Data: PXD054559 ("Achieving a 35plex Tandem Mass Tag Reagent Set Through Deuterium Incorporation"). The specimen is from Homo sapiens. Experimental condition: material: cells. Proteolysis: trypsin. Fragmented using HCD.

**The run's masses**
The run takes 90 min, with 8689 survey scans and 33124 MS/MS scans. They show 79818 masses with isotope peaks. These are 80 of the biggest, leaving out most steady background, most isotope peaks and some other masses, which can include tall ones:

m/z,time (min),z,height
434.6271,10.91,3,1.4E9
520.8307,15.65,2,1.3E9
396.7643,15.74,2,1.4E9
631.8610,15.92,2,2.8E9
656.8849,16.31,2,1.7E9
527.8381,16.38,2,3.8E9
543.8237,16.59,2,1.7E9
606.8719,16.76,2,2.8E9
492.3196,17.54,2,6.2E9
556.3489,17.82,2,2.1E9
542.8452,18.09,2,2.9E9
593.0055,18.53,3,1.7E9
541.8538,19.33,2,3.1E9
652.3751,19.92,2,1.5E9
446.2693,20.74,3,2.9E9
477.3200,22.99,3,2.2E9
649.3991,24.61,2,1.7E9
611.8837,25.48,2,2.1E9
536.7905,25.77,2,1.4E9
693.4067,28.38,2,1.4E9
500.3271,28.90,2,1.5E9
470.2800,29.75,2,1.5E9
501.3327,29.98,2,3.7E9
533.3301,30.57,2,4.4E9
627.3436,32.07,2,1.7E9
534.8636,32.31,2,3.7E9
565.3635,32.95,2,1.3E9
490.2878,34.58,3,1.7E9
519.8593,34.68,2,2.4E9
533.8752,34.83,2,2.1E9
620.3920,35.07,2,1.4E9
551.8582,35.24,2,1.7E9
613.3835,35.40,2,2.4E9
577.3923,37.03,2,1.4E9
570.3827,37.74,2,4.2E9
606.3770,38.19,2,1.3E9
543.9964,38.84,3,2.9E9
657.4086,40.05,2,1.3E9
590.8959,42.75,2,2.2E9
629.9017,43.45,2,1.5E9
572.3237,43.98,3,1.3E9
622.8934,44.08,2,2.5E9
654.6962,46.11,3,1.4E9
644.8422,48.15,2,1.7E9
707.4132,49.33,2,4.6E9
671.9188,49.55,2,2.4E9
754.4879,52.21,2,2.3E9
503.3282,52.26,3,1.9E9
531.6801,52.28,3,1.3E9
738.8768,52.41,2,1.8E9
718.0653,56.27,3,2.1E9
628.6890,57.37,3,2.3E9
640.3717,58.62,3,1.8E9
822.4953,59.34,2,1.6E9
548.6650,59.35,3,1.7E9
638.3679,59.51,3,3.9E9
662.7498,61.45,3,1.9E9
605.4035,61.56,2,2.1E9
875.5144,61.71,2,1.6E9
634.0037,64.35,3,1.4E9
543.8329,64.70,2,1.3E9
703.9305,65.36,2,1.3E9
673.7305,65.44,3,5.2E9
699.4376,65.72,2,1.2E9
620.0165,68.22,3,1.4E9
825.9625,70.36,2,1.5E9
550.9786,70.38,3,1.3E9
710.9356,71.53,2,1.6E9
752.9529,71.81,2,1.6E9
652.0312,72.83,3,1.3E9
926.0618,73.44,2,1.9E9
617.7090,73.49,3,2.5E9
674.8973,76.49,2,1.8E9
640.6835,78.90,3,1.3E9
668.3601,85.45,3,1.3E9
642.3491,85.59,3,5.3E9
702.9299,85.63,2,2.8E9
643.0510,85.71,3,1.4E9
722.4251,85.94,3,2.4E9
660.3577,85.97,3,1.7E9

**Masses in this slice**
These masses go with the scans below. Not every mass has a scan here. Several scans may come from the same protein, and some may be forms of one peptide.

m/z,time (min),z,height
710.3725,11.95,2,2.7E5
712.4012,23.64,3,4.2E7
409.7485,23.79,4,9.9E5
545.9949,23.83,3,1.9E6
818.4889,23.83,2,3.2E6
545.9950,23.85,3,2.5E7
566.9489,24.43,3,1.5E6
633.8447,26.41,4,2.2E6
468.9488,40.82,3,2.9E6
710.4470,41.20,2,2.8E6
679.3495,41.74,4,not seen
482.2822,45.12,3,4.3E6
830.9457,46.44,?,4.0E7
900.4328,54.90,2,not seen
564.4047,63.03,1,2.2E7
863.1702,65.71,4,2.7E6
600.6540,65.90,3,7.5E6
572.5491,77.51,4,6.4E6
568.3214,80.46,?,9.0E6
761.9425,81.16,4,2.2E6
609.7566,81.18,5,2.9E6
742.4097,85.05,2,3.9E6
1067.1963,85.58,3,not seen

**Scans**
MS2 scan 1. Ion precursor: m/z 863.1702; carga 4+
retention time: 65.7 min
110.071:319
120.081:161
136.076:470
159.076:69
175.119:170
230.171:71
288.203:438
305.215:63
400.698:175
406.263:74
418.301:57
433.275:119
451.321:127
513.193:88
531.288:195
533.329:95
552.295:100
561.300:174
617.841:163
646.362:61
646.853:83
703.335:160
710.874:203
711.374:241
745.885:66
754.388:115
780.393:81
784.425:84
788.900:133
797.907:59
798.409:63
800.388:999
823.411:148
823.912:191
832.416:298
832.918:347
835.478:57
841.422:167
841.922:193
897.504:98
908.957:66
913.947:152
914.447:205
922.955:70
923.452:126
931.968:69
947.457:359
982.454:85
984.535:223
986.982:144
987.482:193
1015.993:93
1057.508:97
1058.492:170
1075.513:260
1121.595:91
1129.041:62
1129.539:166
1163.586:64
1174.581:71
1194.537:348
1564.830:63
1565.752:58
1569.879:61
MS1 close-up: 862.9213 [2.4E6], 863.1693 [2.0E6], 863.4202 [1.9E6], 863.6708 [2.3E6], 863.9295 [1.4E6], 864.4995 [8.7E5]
Fragment ions:
| m/z | ion |
|---|---|
| 110.071 | immonium H |
| 120.081 | immonium F |
| 136.076 | immonium Y |
| 159.076 | internal-GT |
| 175.119 | y1 |
| 288.203 | y2 |
| 305.215 | whole tag |
| 400.698 | y7 2+ |
| 406.263 | b1 |
| 513.193 | internal-PGDQD |
| 531.288 | y4 |
| 552.295 | b8-H2O 2+ |
| 561.300 | b8 2+ |
| 617.841 | b9 2+ |
| 703.335 | y6 |
| 710.874 | b11 2+ |
| 711.374 | b11 2+ iso1 |
| 754.388 | b12 2+ |
| 784.425 | b5 |
| 788.900 | b13-H2O 2+ |
| 797.907 | b13 2+ |
| 798.409 | b13 2+ iso1 |
| 800.388 | y7 |
| 832.416 | b14-H2O 2+ |
| 832.918 | b14-H2O 2+ iso1 |
| 841.422 | b14 2+ |
| 841.922 | b14 2+ iso1 |
| 897.504 | b6 |
| 913.947 | b15-H2O 2+ |
| 914.447 | b15-H2O 2+ iso1 |
| 922.955 | b15 2+ |
| 923.452 | b15 2+ iso1 |
| 947.457 | y8 |
| 984.535 | b7 |
| 986.982 | b16 2+ |
| 987.482 | b16 2+ iso1 |
| 1057.508 | y9-H2O |
| 1058.492 | y9-NH3 |
| 1075.513 | y9 |
| 1121.595 | b8 |
| 1129.041 | b20-H2O 2+ |
| 1129.539 | b20-NH3 2+ |
| 1174.581 | y10 |
Best candidate: [TMTpro]-TFSGSLSHLGESSSYQGTGSVQFPGDQDLR with an M+1 precursor 0.85; alternatively [TMTpro]-TFSGSLSHLGESSSYQ[Deamidated]GTGSVQFPGDQDLR 0.05
Deamidation and a 13C precursor both add about 1 Da.
From: Cyclin-dependent kinase 12 (CDK12, Q9NYV4)

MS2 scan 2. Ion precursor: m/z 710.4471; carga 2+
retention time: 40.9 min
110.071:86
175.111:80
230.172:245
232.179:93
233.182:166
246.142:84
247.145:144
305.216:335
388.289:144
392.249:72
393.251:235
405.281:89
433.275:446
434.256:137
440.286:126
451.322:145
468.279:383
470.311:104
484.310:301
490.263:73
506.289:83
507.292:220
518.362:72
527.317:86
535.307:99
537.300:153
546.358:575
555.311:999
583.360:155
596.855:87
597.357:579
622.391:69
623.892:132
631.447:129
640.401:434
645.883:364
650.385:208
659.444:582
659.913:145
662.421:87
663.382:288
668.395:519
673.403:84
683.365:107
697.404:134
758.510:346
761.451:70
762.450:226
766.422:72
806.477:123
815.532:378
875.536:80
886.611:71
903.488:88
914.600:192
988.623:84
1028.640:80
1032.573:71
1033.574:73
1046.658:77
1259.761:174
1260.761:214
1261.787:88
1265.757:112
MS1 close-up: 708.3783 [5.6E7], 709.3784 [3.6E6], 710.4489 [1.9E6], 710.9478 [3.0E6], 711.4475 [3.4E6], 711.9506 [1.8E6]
Fragment ions: -
Best candidate: unassigned

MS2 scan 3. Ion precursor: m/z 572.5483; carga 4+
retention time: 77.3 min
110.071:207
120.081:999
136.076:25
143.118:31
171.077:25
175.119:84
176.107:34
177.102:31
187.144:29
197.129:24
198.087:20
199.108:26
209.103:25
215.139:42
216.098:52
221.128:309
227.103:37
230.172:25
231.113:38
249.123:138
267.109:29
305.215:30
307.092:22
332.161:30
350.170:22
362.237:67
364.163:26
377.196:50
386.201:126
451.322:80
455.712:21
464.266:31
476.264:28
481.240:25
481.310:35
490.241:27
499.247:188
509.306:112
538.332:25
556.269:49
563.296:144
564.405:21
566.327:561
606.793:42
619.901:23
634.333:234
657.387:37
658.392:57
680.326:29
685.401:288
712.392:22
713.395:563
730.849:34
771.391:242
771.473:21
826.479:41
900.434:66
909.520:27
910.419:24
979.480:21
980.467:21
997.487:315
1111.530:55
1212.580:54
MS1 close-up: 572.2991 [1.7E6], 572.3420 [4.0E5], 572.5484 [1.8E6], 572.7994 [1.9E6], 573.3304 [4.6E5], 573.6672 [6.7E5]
Fragment ions:
| m/z | ion |
|---|---|
| 110.071 | immonium H |
| 120.081 | immonium F |
| 175.119 | y1 |
| 187.144 | internal-IT-CO |
| 197.129 | internal-IT-H2O |
| 198.087 | internal-TN-H2O |
| 199.108 | internal-PE-CO |
| 209.103 | internal-HA |
| 215.139 | internal-IT |
| 216.098 | internal-TN |
| 221.128 | internal-TF-CO |
| 227.103 | internal-PE |
| 231.113 | internal-TF-H2O |
| 249.123 | internal-TF |
| 267.109 | internal-EH |
| 305.215 | whole tag |
| 332.161 | internal-TFT-H2O |
| 350.170 | internal-TFT |
| 362.237 | b1 |
| 364.163 | internal-PEH |
| 377.196 | y3 |
| 386.201 | y7 2+ |
| 476.264 | y4 |
| 481.310 | a2 |
| 490.241 | y9-H2O 2+ |
| 499.247 | y9 2+ |
| 509.306 | b2 |
| 538.332 | a3 |
| 556.269 | y10 2+ |
| 563.296 | y5 |
| 566.327 | b3 |
| 606.793 | y11 2+ |
| 634.333 | y6 |
| 680.326 | y12 2+ |
| 685.401 | a4 |
| 713.395 | b4 |
| 730.849 | y13 2+ |
| 771.391 | y7 |
| 826.479 | b5 |
| 900.434 | y8 |
| 909.520 | b6-H2O |
| 979.480 | y9-H2O |
| 980.467 | y9-NH3 |
| 997.487 | y9 |
| 1111.530 | y10 |
| 1212.580 | y11 |
Best candidate: [TMTpro]-GFGFITFTNPEHASVAMR with an M+1 precursor 0.99
From: RNA-binding protein 3 (RBM3, P98179)

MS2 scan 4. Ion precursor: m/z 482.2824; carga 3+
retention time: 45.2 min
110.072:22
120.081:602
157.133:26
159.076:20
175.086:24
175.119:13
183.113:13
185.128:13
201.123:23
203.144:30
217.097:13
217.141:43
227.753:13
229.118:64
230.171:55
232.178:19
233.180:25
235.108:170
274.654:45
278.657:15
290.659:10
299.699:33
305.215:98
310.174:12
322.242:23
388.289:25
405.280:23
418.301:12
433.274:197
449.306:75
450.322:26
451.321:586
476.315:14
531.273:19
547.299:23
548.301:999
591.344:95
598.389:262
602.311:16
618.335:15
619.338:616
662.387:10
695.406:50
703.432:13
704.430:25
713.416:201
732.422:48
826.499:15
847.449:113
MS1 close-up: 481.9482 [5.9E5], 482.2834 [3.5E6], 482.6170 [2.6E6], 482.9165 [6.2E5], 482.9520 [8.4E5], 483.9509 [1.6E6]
Fragment ions:
| m/z | ion |
|---|---|
| 120.081 | immonium F |
| 157.133 | internal-AL-CO |
| 185.128 | internal-AL |
| 201.123 | internal-LD-CO |
| 229.118 | internal-LD |
| 299.699 | y2 2+ |
| 305.215 | whole tag |
| 405.280 | a1 |
| 433.274 | b1 |
| 451.321 | y1 |
| 531.273 | b2-NH3 |
| 548.301 | b2 |
| 591.344 | a3 |
| 598.389 | y2 |
| 602.311 | b3-NH3 |
| 619.338 | b3 |
| 695.406 | y3-H2O |
| 704.430 | a4 |
| 713.416 | y3 |
| 732.422 | b4 |
| 826.499 | y4 |
| 847.449 | b5 |
Best candidate: [TMTpro]-QDALDFK[TMTpro] 0.99
From: Cyclin-dependent kinase 12 (CDK12, Q9NYV4)

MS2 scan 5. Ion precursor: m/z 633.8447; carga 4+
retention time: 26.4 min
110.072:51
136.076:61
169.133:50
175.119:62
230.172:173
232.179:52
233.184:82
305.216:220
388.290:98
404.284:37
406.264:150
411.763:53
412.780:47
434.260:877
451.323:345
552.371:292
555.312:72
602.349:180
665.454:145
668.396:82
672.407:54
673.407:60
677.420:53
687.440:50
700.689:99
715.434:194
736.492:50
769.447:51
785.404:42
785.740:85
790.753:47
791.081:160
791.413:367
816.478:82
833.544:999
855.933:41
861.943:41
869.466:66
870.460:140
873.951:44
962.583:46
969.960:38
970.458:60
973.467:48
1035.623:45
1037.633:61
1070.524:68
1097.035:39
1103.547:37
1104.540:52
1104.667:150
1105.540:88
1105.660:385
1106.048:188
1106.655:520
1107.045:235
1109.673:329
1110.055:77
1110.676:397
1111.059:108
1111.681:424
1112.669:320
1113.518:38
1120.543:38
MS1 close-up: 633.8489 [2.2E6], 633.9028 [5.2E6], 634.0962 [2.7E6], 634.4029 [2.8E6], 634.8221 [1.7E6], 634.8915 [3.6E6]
Fragment ions:
| m/z | ion |
|---|---|
| 136.076 | immonium Y |
| 305.216 | whole tag |
| 411.763 | y4 2+ |
| 451.323 | y1 |
| 555.312 | b2 |
| 668.396 | b3 |
| 769.447 | b4 |
| 791.413 | b11 2+ |
| 855.933 | b12 2+ |
| 873.951 | y12-NH3 2+ |
Best candidate: [TMTpro]-SYLTPVRDEESESQRK[TMTpro] 0.90
From: Protein phosphatase 1 regulatory subunit 12A (PPP1R12A, O14974)

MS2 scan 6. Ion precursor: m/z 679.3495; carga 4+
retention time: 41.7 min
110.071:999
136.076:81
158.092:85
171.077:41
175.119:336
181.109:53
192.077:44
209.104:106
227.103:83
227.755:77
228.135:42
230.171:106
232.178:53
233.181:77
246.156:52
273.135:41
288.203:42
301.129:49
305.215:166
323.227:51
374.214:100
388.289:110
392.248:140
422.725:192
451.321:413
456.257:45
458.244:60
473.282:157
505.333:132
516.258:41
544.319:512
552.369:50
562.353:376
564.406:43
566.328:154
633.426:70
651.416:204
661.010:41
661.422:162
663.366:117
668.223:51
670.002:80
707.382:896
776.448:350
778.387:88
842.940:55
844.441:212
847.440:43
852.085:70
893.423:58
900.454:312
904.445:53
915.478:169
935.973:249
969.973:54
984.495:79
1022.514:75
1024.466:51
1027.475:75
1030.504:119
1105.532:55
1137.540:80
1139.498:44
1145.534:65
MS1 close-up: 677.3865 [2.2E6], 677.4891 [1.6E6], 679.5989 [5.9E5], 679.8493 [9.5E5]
Fragment ions:
| m/z | ion |
|---|---|
| 110.071 | immonium H |
| 136.076 | immonium Y |
| 158.092 | y1-NH3 |
| 175.119 | y1 |
| 181.109 | internal-AH-CO |
| 209.104 | internal-AH |
| 228.135 | internal-VQ |
| 246.156 | y2 |
| 273.135 | internal-HY-CO |
| 301.129 | internal-HY |
| 305.215 | whole tag |
| 374.214 | y3 |
| 392.248 | b1 |
| 422.725 | y7 2+ |
| 456.257 | y4-NH3 |
| 458.244 | y8 2+ |
| 473.282 | y4 |
| 505.333 | b2 |
| 544.319 | y5 |
| 562.353 | b3 |
| 633.426 | a4 |
| 661.422 | b4 |
| 663.366 | internal-DDK[TMTpro] |
| 670.002 | b13 3+ |
| 707.382 | y6 |
| 776.448 | b5 |
| 778.387 | internal-DDK[TMTpro]D |
| 842.940 | b10 2+ |
| 844.441 | y7 |
| 900.454 | b11 2+ |
| 904.445 | y13 2+ |
| 915.478 | y8 |
| 935.973 | b12 2+ |
| 969.973 | y14 2+ |
| 1022.514 | b7 |
| 1027.475 | y15 2+ |
| 1030.504 | y9 |
| 1105.532 | y17 2+ |
| 1137.540 | b8 |
| 1145.534 | y10 |
Best candidate: [TMTpro]-SLGVDMDDK[TMTpro]DDAHYAVQAR 0.99
From: GTP-binding protein 4 (GTPBP4, Q9BZE4)

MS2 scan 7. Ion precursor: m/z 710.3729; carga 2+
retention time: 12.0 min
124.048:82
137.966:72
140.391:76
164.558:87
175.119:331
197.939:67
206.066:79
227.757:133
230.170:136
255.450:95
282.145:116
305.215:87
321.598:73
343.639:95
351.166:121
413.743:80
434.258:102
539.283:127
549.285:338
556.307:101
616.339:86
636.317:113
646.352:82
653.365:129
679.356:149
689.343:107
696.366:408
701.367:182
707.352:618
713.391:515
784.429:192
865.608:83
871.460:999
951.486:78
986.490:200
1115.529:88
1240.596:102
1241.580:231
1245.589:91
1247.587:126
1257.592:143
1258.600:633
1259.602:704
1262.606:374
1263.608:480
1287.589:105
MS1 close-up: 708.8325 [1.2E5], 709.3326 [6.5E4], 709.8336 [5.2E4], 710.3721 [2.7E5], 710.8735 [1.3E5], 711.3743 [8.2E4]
Fragment ions:
| m/z | ion |
|---|---|
| 175.119 | y1 |
| 282.145 | internal-PPS |
| 305.215 | whole tag |
| 434.258 | b1 |
| 539.283 | internal-PPSSVA |
| 549.285 | b2 |
| 616.339 | y6 |
| 636.317 | b3 |
| 679.356 | a4 |
| 689.343 | b4-H2O |
| 696.366 | y7-NH3 |
| 701.367 | precursor-H2O 2+ |
| 707.352 | b4 |
| 713.391 | y7 |
| 784.429 | y8 |
| 871.460 | y9 |
| 986.490 | y10 |
Best candidate: [TMTpro]-EDSAPPSSVAR 0.99
From: GTP-binding protein 4 (GTPBP4, Q9BZE4)

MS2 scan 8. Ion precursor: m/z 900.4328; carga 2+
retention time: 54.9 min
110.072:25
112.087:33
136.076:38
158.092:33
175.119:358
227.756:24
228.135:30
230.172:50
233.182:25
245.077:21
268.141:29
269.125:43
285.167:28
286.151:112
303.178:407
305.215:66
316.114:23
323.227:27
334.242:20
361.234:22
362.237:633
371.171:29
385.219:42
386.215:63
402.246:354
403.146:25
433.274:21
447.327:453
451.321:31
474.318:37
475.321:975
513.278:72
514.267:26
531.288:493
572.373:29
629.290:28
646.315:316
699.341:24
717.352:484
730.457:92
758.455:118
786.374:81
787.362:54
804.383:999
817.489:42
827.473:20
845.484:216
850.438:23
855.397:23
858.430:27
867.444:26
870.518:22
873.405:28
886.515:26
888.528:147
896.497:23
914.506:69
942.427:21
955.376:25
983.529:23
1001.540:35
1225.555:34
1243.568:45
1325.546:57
Fragment ions:
| m/z | ion |
|---|---|
| 112.087 | immonium R-NH3 |
| 158.092 | y1-NH3 |
| 175.119 | y1 |
| 228.135 | internal-VQ |
| 245.077 | internal-DE |
| 285.167 | y2-H2O |
| 286.151 | y2-NH3 |
| 303.178 | y2 |
| 305.215 | whole tag |
| 316.114 | internal-ADE |
| 334.242 | a1 |
| 362.237 | b1 |
| 371.171 | internal-PWS |
| 385.219 | y3-NH3 |
| 402.246 | y3 |
| 403.146 | internal-SADE |
| 447.327 | a2 |
| 475.321 | b2 |
| 513.278 | y4-H2O |
| 514.267 | y4-NH3 |
| 531.288 | y4 |
| 572.373 | b3 |
| 629.290 | y5-NH3 |
| 646.315 | y5 |
| 699.341 | y6-H2O |
| 717.352 | y6 |
| 730.457 | a4 |
| 758.455 | b4 |
| 786.374 | y7-H2O |
| 787.362 | y7-NH3 |
| 804.383 | y7 |
| 817.489 | a5 |
| 827.473 | b5-H2O |
| 845.484 | b5 |
| 955.376 | y8 |
| 1325.546 | y11 |
Best candidate: [TMTpro]-GLPWSC[Trioxidation]SADEVQR 0.90
From: Heterogeneous nuclear ribonucleoprotein H (HNRNPH1, P31943)

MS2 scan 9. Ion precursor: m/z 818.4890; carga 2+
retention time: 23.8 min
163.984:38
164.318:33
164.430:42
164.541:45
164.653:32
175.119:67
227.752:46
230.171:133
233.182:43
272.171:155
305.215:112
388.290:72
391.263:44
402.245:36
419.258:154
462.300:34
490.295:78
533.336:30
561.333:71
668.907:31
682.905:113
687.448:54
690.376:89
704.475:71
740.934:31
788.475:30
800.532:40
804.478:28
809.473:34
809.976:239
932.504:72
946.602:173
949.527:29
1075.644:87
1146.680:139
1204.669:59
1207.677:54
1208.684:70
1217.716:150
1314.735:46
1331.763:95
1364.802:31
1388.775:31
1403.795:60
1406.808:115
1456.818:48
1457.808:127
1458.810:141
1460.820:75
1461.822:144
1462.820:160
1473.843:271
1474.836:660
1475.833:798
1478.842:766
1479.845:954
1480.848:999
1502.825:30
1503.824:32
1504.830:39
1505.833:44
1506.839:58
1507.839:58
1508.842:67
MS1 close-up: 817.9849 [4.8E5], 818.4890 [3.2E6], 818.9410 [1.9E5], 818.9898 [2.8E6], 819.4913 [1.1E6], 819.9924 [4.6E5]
Fragment ions:
| m/z | ion |
|---|---|
| 175.119 | y1 |
| 272.171 | y2 |
| 305.215 | whole tag |
| 391.263 | a1 |
| 419.258 | b1 |
| 462.300 | a2 |
| 490.295 | b2 |
| 533.336 | a3 |
| 561.333 | b3 |
| 682.905 | b7 2+ |
| 687.448 | y3-NH3 |
| 690.376 | b4 |
| 704.475 | y3 |
| 800.532 | y4-NH3 |
| 804.478 | internal-EELK[TMTpro] |
| 809.976 | precursor-NH3 2+ |
| 932.504 | b6 |
| 946.602 | y5 |
| 1075.644 | y6 |
| 1146.680 | y7 |
| 1217.716 | y8 |
| 1364.802 | b7 |
Best candidate: [TMTpro]-NAAEELK[TMTpro]PR 0.99
From: mRNA export factor RAE1 (RAE1, P78406)

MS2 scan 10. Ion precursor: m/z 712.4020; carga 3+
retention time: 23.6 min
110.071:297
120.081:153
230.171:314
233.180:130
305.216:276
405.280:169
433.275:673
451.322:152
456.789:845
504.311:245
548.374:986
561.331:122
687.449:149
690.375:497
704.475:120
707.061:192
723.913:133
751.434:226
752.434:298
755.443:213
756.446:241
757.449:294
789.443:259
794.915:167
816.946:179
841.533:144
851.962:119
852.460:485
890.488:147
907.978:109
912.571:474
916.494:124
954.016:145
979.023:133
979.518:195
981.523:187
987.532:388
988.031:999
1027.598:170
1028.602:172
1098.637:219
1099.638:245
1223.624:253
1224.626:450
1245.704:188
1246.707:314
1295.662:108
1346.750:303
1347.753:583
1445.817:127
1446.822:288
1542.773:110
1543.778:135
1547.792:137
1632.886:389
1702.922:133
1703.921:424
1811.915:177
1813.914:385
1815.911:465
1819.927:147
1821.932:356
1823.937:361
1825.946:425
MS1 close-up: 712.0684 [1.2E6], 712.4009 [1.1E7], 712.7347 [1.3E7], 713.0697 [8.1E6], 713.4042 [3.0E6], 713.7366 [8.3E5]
Fragment ions:
| m/z | ion |
|---|---|
| 110.071 | immonium H |
| 120.081 | immonium F |
| 305.216 | whole tag |
| 405.280 | a1 |
| 433.275 | b1 |
| 451.322 | y1 |
| 456.789 | y5 2+ |
| 504.311 | b2 |
| 548.374 | y2 |
| 561.331 | b3 |
| 687.449 | y3-NH3 |
| 690.375 | b4 |
| 704.475 | y3 |
| 789.443 | b5 |
| 841.533 | y4 |
| 851.962 | y13 2+ |
| 890.488 | b6 |
| 912.571 | y5 |
| 1027.598 | y6 |
| 1028.602 | y6 iso1 |
| 1098.637 | y7 |
| 1099.638 | y7 iso1 |
| 1223.624 | b9 |
| 1245.704 | y8 |
| 1346.750 | y9 |
| 1445.817 | y10 |
| 1702.922 | y13 |
Best candidate: [TMTpro]-QAGEVTFADAHRPK[TMTpro] 0.99
From: Serine/arginine-rich splicing factor 5 (SRSF5, Q13243)

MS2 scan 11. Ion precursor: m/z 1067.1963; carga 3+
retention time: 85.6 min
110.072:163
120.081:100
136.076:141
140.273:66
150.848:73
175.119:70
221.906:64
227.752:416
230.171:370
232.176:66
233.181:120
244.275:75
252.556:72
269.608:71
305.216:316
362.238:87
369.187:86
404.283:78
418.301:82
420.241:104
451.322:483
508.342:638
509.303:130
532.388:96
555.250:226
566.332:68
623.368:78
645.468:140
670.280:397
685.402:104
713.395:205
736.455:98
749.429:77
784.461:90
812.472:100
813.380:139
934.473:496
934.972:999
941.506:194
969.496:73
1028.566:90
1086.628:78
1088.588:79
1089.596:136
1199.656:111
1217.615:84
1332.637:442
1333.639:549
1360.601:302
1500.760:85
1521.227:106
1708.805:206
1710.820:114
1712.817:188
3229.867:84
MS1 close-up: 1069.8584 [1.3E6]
Fragment ions:
| m/z | ion |
|---|---|
| 120.081 | immonium F |
| 136.076 | immonium Y |
| 305.216 | whole tag |
| 362.238 | b1 |
| 369.187 | internal-DPR |
| 451.322 | y1 |
| 508.342 | y2 |
| 509.303 | b2 |
| 555.250 | internal-PRDAD |
| 566.332 | b3 |
| 623.368 | y3 |
| 670.280 | internal-PRDADD |
| 685.402 | a4 |
| 713.395 | b4 |
| 736.455 | y4 |
| 812.472 | b5 |
| 934.473 | y14 2+ |
| 934.972 | y14 2+ iso1 |
| 941.506 | b6 |
| 1028.566 | y6 |
| 1088.588 | b7 |
| 1217.615 | b8 |
| 1332.637 | b9 |
| 1333.639 | b9 iso1 |
Best candidate: [TMTpro]-GFGFVEFEDPRDADDAVYELDGK[TMTpro] 0.99
From: Serine/arginine-rich splicing factor 5 (SRSF5, Q13243)

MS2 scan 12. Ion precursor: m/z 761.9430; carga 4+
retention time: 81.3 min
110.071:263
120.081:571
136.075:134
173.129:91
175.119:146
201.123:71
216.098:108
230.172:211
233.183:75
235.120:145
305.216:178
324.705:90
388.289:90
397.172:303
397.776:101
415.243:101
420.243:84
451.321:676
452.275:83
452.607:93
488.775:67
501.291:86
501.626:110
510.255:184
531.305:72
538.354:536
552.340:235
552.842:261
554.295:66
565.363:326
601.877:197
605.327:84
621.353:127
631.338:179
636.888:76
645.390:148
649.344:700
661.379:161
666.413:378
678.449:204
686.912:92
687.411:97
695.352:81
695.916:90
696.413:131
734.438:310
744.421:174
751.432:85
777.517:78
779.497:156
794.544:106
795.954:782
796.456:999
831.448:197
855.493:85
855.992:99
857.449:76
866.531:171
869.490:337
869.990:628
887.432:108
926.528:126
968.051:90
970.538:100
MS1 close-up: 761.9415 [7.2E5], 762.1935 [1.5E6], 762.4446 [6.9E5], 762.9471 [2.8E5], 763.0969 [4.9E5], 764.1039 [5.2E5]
Fragment ions:
| m/z | ion |
|---|---|
| 120.081 | immonium F |
| 173.129 | internal-LS-CO |
| 201.123 | internal-LS |
| 216.098 | internal-TN |
| 305.216 | whole tag |
| 324.705 | y3-H2O 2+ |
| 397.776 | b2 2+ |
| 451.321 | y1 |
| 538.354 | y2 |
| 552.340 | b5 2+ |
| 552.842 | b5 2+ iso1 |
| 601.877 | b6 2+ |
| 645.390 | b7 2+ |
| 666.413 | y3 |
| 686.912 | b8-H2O 2+ |
| 687.411 | b8-H2O 2+ iso1 |
| 695.916 | b8 2+ |
| 696.413 | b8 2+ iso1 |
| 751.432 | b9-H2O 2+ |
| 777.517 | b2-NH3 |
| 779.497 | y4 |
| 794.544 | b2 |
| 795.954 | b10 2+ |
| 796.456 | b10 2+ iso1 |
| 866.531 | y5 |
| 869.490 | b11 2+ |
| 869.990 | y13-NH3 2+ |
| 968.051 | b13-NH3 2+ |
Best candidate: [TMTpro]-GK[TMTpro]PPDVSTEAFLTNLSIQSK[TMTpro] 0.99
From: PHD finger protein 3 (PHF3, Q92576)

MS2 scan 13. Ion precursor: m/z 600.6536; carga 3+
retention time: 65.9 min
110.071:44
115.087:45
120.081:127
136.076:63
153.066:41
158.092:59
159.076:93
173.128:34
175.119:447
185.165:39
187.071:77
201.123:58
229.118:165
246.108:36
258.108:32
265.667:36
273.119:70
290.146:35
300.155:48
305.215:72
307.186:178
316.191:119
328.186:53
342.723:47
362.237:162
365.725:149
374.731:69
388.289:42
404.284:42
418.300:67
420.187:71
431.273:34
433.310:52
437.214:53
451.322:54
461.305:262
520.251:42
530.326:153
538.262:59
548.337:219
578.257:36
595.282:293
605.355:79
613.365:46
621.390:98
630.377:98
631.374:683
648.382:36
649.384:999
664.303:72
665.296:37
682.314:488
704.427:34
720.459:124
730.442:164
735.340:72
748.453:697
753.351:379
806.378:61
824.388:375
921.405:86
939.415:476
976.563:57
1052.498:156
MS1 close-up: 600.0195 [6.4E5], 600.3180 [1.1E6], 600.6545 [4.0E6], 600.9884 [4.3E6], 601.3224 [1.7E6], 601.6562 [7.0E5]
Fragment ions:
| m/z | ion |
|---|---|
| 120.081 | immonium F |
| 158.092 | y1-NH3 |
| 159.076 | internal-AS |
| 173.128 | internal-TV-CO |
| 175.119 | y1 |
| 187.071 | internal-DA |
| 201.123 | internal-TV |
| 229.118 | internal-ID |
| 246.108 | internal-SGT |
| 258.108 | internal-DAA |
| 273.119 | y2-NH3 |
| 290.146 | y2 |
| 300.155 | internal-IDA |
| 305.215 | whole tag |
| 328.186 | internal-VID |
| 362.237 | b1 |
| 420.187 | y3-NH3 |
| 433.310 | a2 |
| 437.214 | y3 |
| 461.305 | b2 |
| 520.251 | y4-H2O |
| 530.326 | b3-H2O |
| 538.262 | y4 |
| 548.337 | b3 |
| 578.257 | y5-NH3 |
| 595.282 | y5 |
| 621.390 | a4 |
| 631.374 | b4-H2O |
| 649.384 | b4 |
| 664.303 | y6-H2O |
| 682.314 | y6 |
| 720.459 | a5 |
| 730.442 | b5-H2O |
| 735.340 | y7-H2O |
| 748.453 | b5 |
| 753.351 | y7 |
| 806.378 | y8-H2O |
| 824.388 | y8 |
| 921.405 | y9-H2O |
| 939.415 | y9 |
| 976.563 | b7 |
| 1052.498 | y10 |
Best candidate: [TMTpro]-GVSTVIDAASGTFDR 0.99
From: BCAS3 microtubule associated cell migration factor (BCAS3, Q9H6U6)

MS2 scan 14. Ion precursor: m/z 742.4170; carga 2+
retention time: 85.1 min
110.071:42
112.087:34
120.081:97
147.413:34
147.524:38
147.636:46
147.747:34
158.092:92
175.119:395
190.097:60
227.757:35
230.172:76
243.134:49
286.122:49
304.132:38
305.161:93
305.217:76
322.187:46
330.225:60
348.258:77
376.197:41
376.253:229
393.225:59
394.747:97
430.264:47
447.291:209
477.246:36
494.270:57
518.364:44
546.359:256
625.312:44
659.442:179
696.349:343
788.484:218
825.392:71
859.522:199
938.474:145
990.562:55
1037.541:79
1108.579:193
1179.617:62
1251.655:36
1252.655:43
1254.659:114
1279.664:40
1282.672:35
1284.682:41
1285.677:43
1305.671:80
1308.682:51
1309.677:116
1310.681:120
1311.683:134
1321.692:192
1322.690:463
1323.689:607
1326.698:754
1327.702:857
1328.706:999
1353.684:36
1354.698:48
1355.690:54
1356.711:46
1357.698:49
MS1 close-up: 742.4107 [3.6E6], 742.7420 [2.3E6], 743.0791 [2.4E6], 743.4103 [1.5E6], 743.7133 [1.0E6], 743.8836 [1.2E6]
Fragment ions:
| m/z | ion |
|---|---|
| 112.087 | immonium R-NH3 |
| 120.081 | immonium F |
| 158.092 | y1-NH3 |
| 175.119 | y1 |
| 286.122 | internal-AMT-H2O |
| 304.132 | internal-AMT |
| 305.161 | y2-NH3 |
| 305.217 | whole tag |
| 322.187 | y2 |
| 348.258 | a1 |
| 376.197 | y3-NH3 |
| 376.253 | b1 |
| 393.225 | y3 |
| 447.291 | b2 |
| 477.246 | y4-NH3 |
| 494.270 | y4 |
| 518.364 | a3 |
| 546.359 | b3 |
| 625.312 | y5 |
| 659.442 | b4 |
| 696.349 | y6 |
| 788.484 | b5 |
| 825.392 | y7 |
| 859.522 | b6 |
| 938.474 | y8 |
| 990.562 | b7 |
| 1037.541 | y9 |
| 1108.579 | y10 |
Best candidate: [TMTpro]-AAVLEAMTAFR 0.99
From: Delta-aminolevulinic acid dehydratase (ALAD, P13716)

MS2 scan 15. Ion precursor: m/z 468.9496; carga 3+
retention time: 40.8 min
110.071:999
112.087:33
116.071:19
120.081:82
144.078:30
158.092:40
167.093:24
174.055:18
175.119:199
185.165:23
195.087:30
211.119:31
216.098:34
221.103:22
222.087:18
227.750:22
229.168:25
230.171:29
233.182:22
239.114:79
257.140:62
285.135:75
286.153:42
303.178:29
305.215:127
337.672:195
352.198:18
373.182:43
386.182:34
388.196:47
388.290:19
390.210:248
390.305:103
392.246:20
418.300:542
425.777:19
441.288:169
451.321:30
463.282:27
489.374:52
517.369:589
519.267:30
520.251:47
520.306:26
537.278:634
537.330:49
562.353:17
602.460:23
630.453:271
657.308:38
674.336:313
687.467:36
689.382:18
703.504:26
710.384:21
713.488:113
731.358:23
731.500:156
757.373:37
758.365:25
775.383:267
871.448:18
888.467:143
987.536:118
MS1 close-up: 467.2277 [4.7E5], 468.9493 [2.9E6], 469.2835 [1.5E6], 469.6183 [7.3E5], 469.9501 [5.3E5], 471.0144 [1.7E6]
Fragment ions:
| m/z | ion |
|---|---|
| 110.071 | immonium H |
| 112.087 | immonium R-NH3 |
| 120.081 | immonium F |
| 158.092 | y1-NH3 |
| 175.119 | y1 |
| 211.119 | internal-TH-CO |
| 216.098 | internal-SQ |
| 221.103 | internal-TH-H2O |
| 239.114 | internal-TH |
| 257.140 | internal-HF-CO |
| 285.135 | internal-HF |
| 286.153 | y2-NH3 |
| 303.178 | y2 |
| 305.215 | whole tag |
| 337.672 | y5 2+ |
| 352.198 | internal-LTH |
| 373.182 | y3-NH3 |
| 386.182 | internal-THF |
| 388.196 | y6 2+ |
| 390.210 | y3 |
| 390.305 | a1 |
| 418.300 | b1 |
| 425.777 | b5-H2O 2+ |
| 489.374 | a2 |
| 517.369 | b2 |
| 519.267 | y4-H2O |
| 520.251 | y4-NH3 |
| 537.278 | y4 |
| 602.460 | a3 |
| 630.453 | b3 |
| 657.308 | y5-NH3 |
| 674.336 | y5 |
| 703.504 | a4 |
| 713.488 | b4-H2O |
| 731.500 | b4 |
| 757.373 | y6-H2O |
| 758.365 | y6-NH3 |
| 775.383 | y6 |
| 871.448 | y7-NH3 |
| 888.467 | y7 |
| 987.536 | y8 |
Best candidate: [TMTpro]-LVLTHFSQR 0.99
From: Zinc phosphodiesterase ELAC protein 1 (ELAC1, Q9H777)

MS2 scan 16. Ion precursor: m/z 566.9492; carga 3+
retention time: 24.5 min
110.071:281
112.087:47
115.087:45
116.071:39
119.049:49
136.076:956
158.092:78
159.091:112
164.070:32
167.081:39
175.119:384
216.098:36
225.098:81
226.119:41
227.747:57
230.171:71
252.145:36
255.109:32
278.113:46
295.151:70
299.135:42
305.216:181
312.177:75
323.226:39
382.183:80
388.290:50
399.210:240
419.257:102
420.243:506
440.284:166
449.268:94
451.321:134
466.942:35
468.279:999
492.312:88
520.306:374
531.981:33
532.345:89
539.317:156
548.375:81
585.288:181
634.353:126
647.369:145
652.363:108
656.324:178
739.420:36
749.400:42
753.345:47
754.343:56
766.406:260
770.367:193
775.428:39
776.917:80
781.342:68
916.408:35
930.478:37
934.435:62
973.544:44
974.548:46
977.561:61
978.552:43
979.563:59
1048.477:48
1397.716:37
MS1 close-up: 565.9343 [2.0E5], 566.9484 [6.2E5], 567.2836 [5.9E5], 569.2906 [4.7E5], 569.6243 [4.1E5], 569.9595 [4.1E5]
Fragment ions:
| m/z | ion |
|---|---|
| 110.071 | immonium H |
| 112.087 | immonium R-NH3 |
| 136.076 | immonium Y |
| 158.092 | y1-NH3 |
| 159.091 | immonium W |
| 175.119 | y1 |
| 225.098 | internal-SH |
| 278.113 | internal-NY |
| 295.151 | y2-NH3 |
| 299.135 | internal-PSN |
| 305.216 | whole tag |
| 312.177 | y2 |
| 382.183 | y3-NH3 |
| 399.210 | y3 |
| 440.284 | a1 |
| 468.279 | b1 |
| 585.288 | y4 |
| 634.353 | b3-H2O |
| 652.363 | b3 |
| 656.324 | y5 |
| 753.345 | y6-NH3 |
| 754.343 | b10-NH3 2+ |
| 766.406 | b4 |
| 770.367 | y6 |
| 916.408 | y7-NH3 |
Best candidate: [TMTpro]-YPSNYNAWSHR 0.99
From: Protein prenyltransferase alpha subunit repeat-containing protein 1 (PTAR1, Q7Z6K3)

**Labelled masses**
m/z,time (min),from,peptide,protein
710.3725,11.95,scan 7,[TMTpro]-EDSAPPSSVAR,GTPBP4
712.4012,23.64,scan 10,[TMTpro]-QAGEVTFADAHRPK[TMTpro],SRSF5
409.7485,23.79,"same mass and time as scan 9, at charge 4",[TMTpro]-NAAEELK[TMTpro]PR,RAE1
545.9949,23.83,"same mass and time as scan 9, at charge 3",[TMTpro]-NAAEELK[TMTpro]PR,RAE1
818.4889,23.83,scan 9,[TMTpro]-NAAEELK[TMTpro]PR,RAE1
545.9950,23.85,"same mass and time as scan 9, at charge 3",[TMTpro]-NAAEELK[TMTpro]PR,RAE1
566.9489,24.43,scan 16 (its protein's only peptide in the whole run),[TMTpro]-YPSNYNAWSHR,PTAR1 (rests on one peptide)
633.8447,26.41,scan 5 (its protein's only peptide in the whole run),[TMTpro]-SYLTPVRDEESESQRK[TMTpro],PPP1R12A (rests on one peptide)
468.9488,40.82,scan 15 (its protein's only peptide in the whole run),[TMTpro]-LVLTHFSQR,ELAC1 (rests on one peptide)
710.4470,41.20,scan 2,unknown,-
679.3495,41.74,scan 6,[TMTpro]-SLGVDMDDK[TMTpro]DDAHYAVQAR,GTPBP4
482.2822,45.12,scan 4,[TMTpro]-QDALDFK[TMTpro],CDK12
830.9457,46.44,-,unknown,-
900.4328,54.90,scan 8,[TMTpro]-GLPWSC[Trioxidation]SADEVQR,HNRNPH1
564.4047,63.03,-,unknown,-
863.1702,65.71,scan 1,[TMTpro]-TFSGSLSHLGESSSYQGTGSVQFPGDQDLR with an M+1 precursor,CDK12
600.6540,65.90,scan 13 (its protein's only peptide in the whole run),[TMTpro]-GVSTVIDAASGTFDR,BCAS3 (rests on one peptide)
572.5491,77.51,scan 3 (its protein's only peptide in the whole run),[TMTpro]-GFGFITFTNPEHASVAMR with an M+1 precursor,RBM3 (rests on one peptide)
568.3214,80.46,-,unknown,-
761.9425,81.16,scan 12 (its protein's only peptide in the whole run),[TMTpro]-GK[TMTpro]PPDVSTEAFLTNLSIQSK[TMTpro],PHF3 (rests on one peptide)
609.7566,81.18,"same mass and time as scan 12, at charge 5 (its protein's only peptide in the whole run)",[TMTpro]-GK[TMTpro]PPDVSTEAFLTNLSIQSK[TMTpro],PHF3 (rests on one peptide)
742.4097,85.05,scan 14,[TMTpro]-AAVLEAMTAFR,ALAD
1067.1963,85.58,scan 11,[TMTpro]-GFGFVEFEDPRDADDAVYELDGK[TMTpro],SRSF5

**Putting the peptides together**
- Scans 1 and 4: 2 peptides of Cyclin-dependent kinase 12 (CDK12, Q9NYV4). These scans cover residues 797-803 and 1375-1404 of its 1490 residues.
- Scans 6 and 7: 2 peptides of GTP-binding protein 4 (GTPBP4, Q9BZE4). These scans cover residues 526-544 and 556-566 of its 634 residues.
- Scans 10 and 11: 2 peptides of Serine/arginine-rich splicing factor 5 (SRSF5, Q13243). These scans cover residues 38-60 and 130-143 of its 272 residues.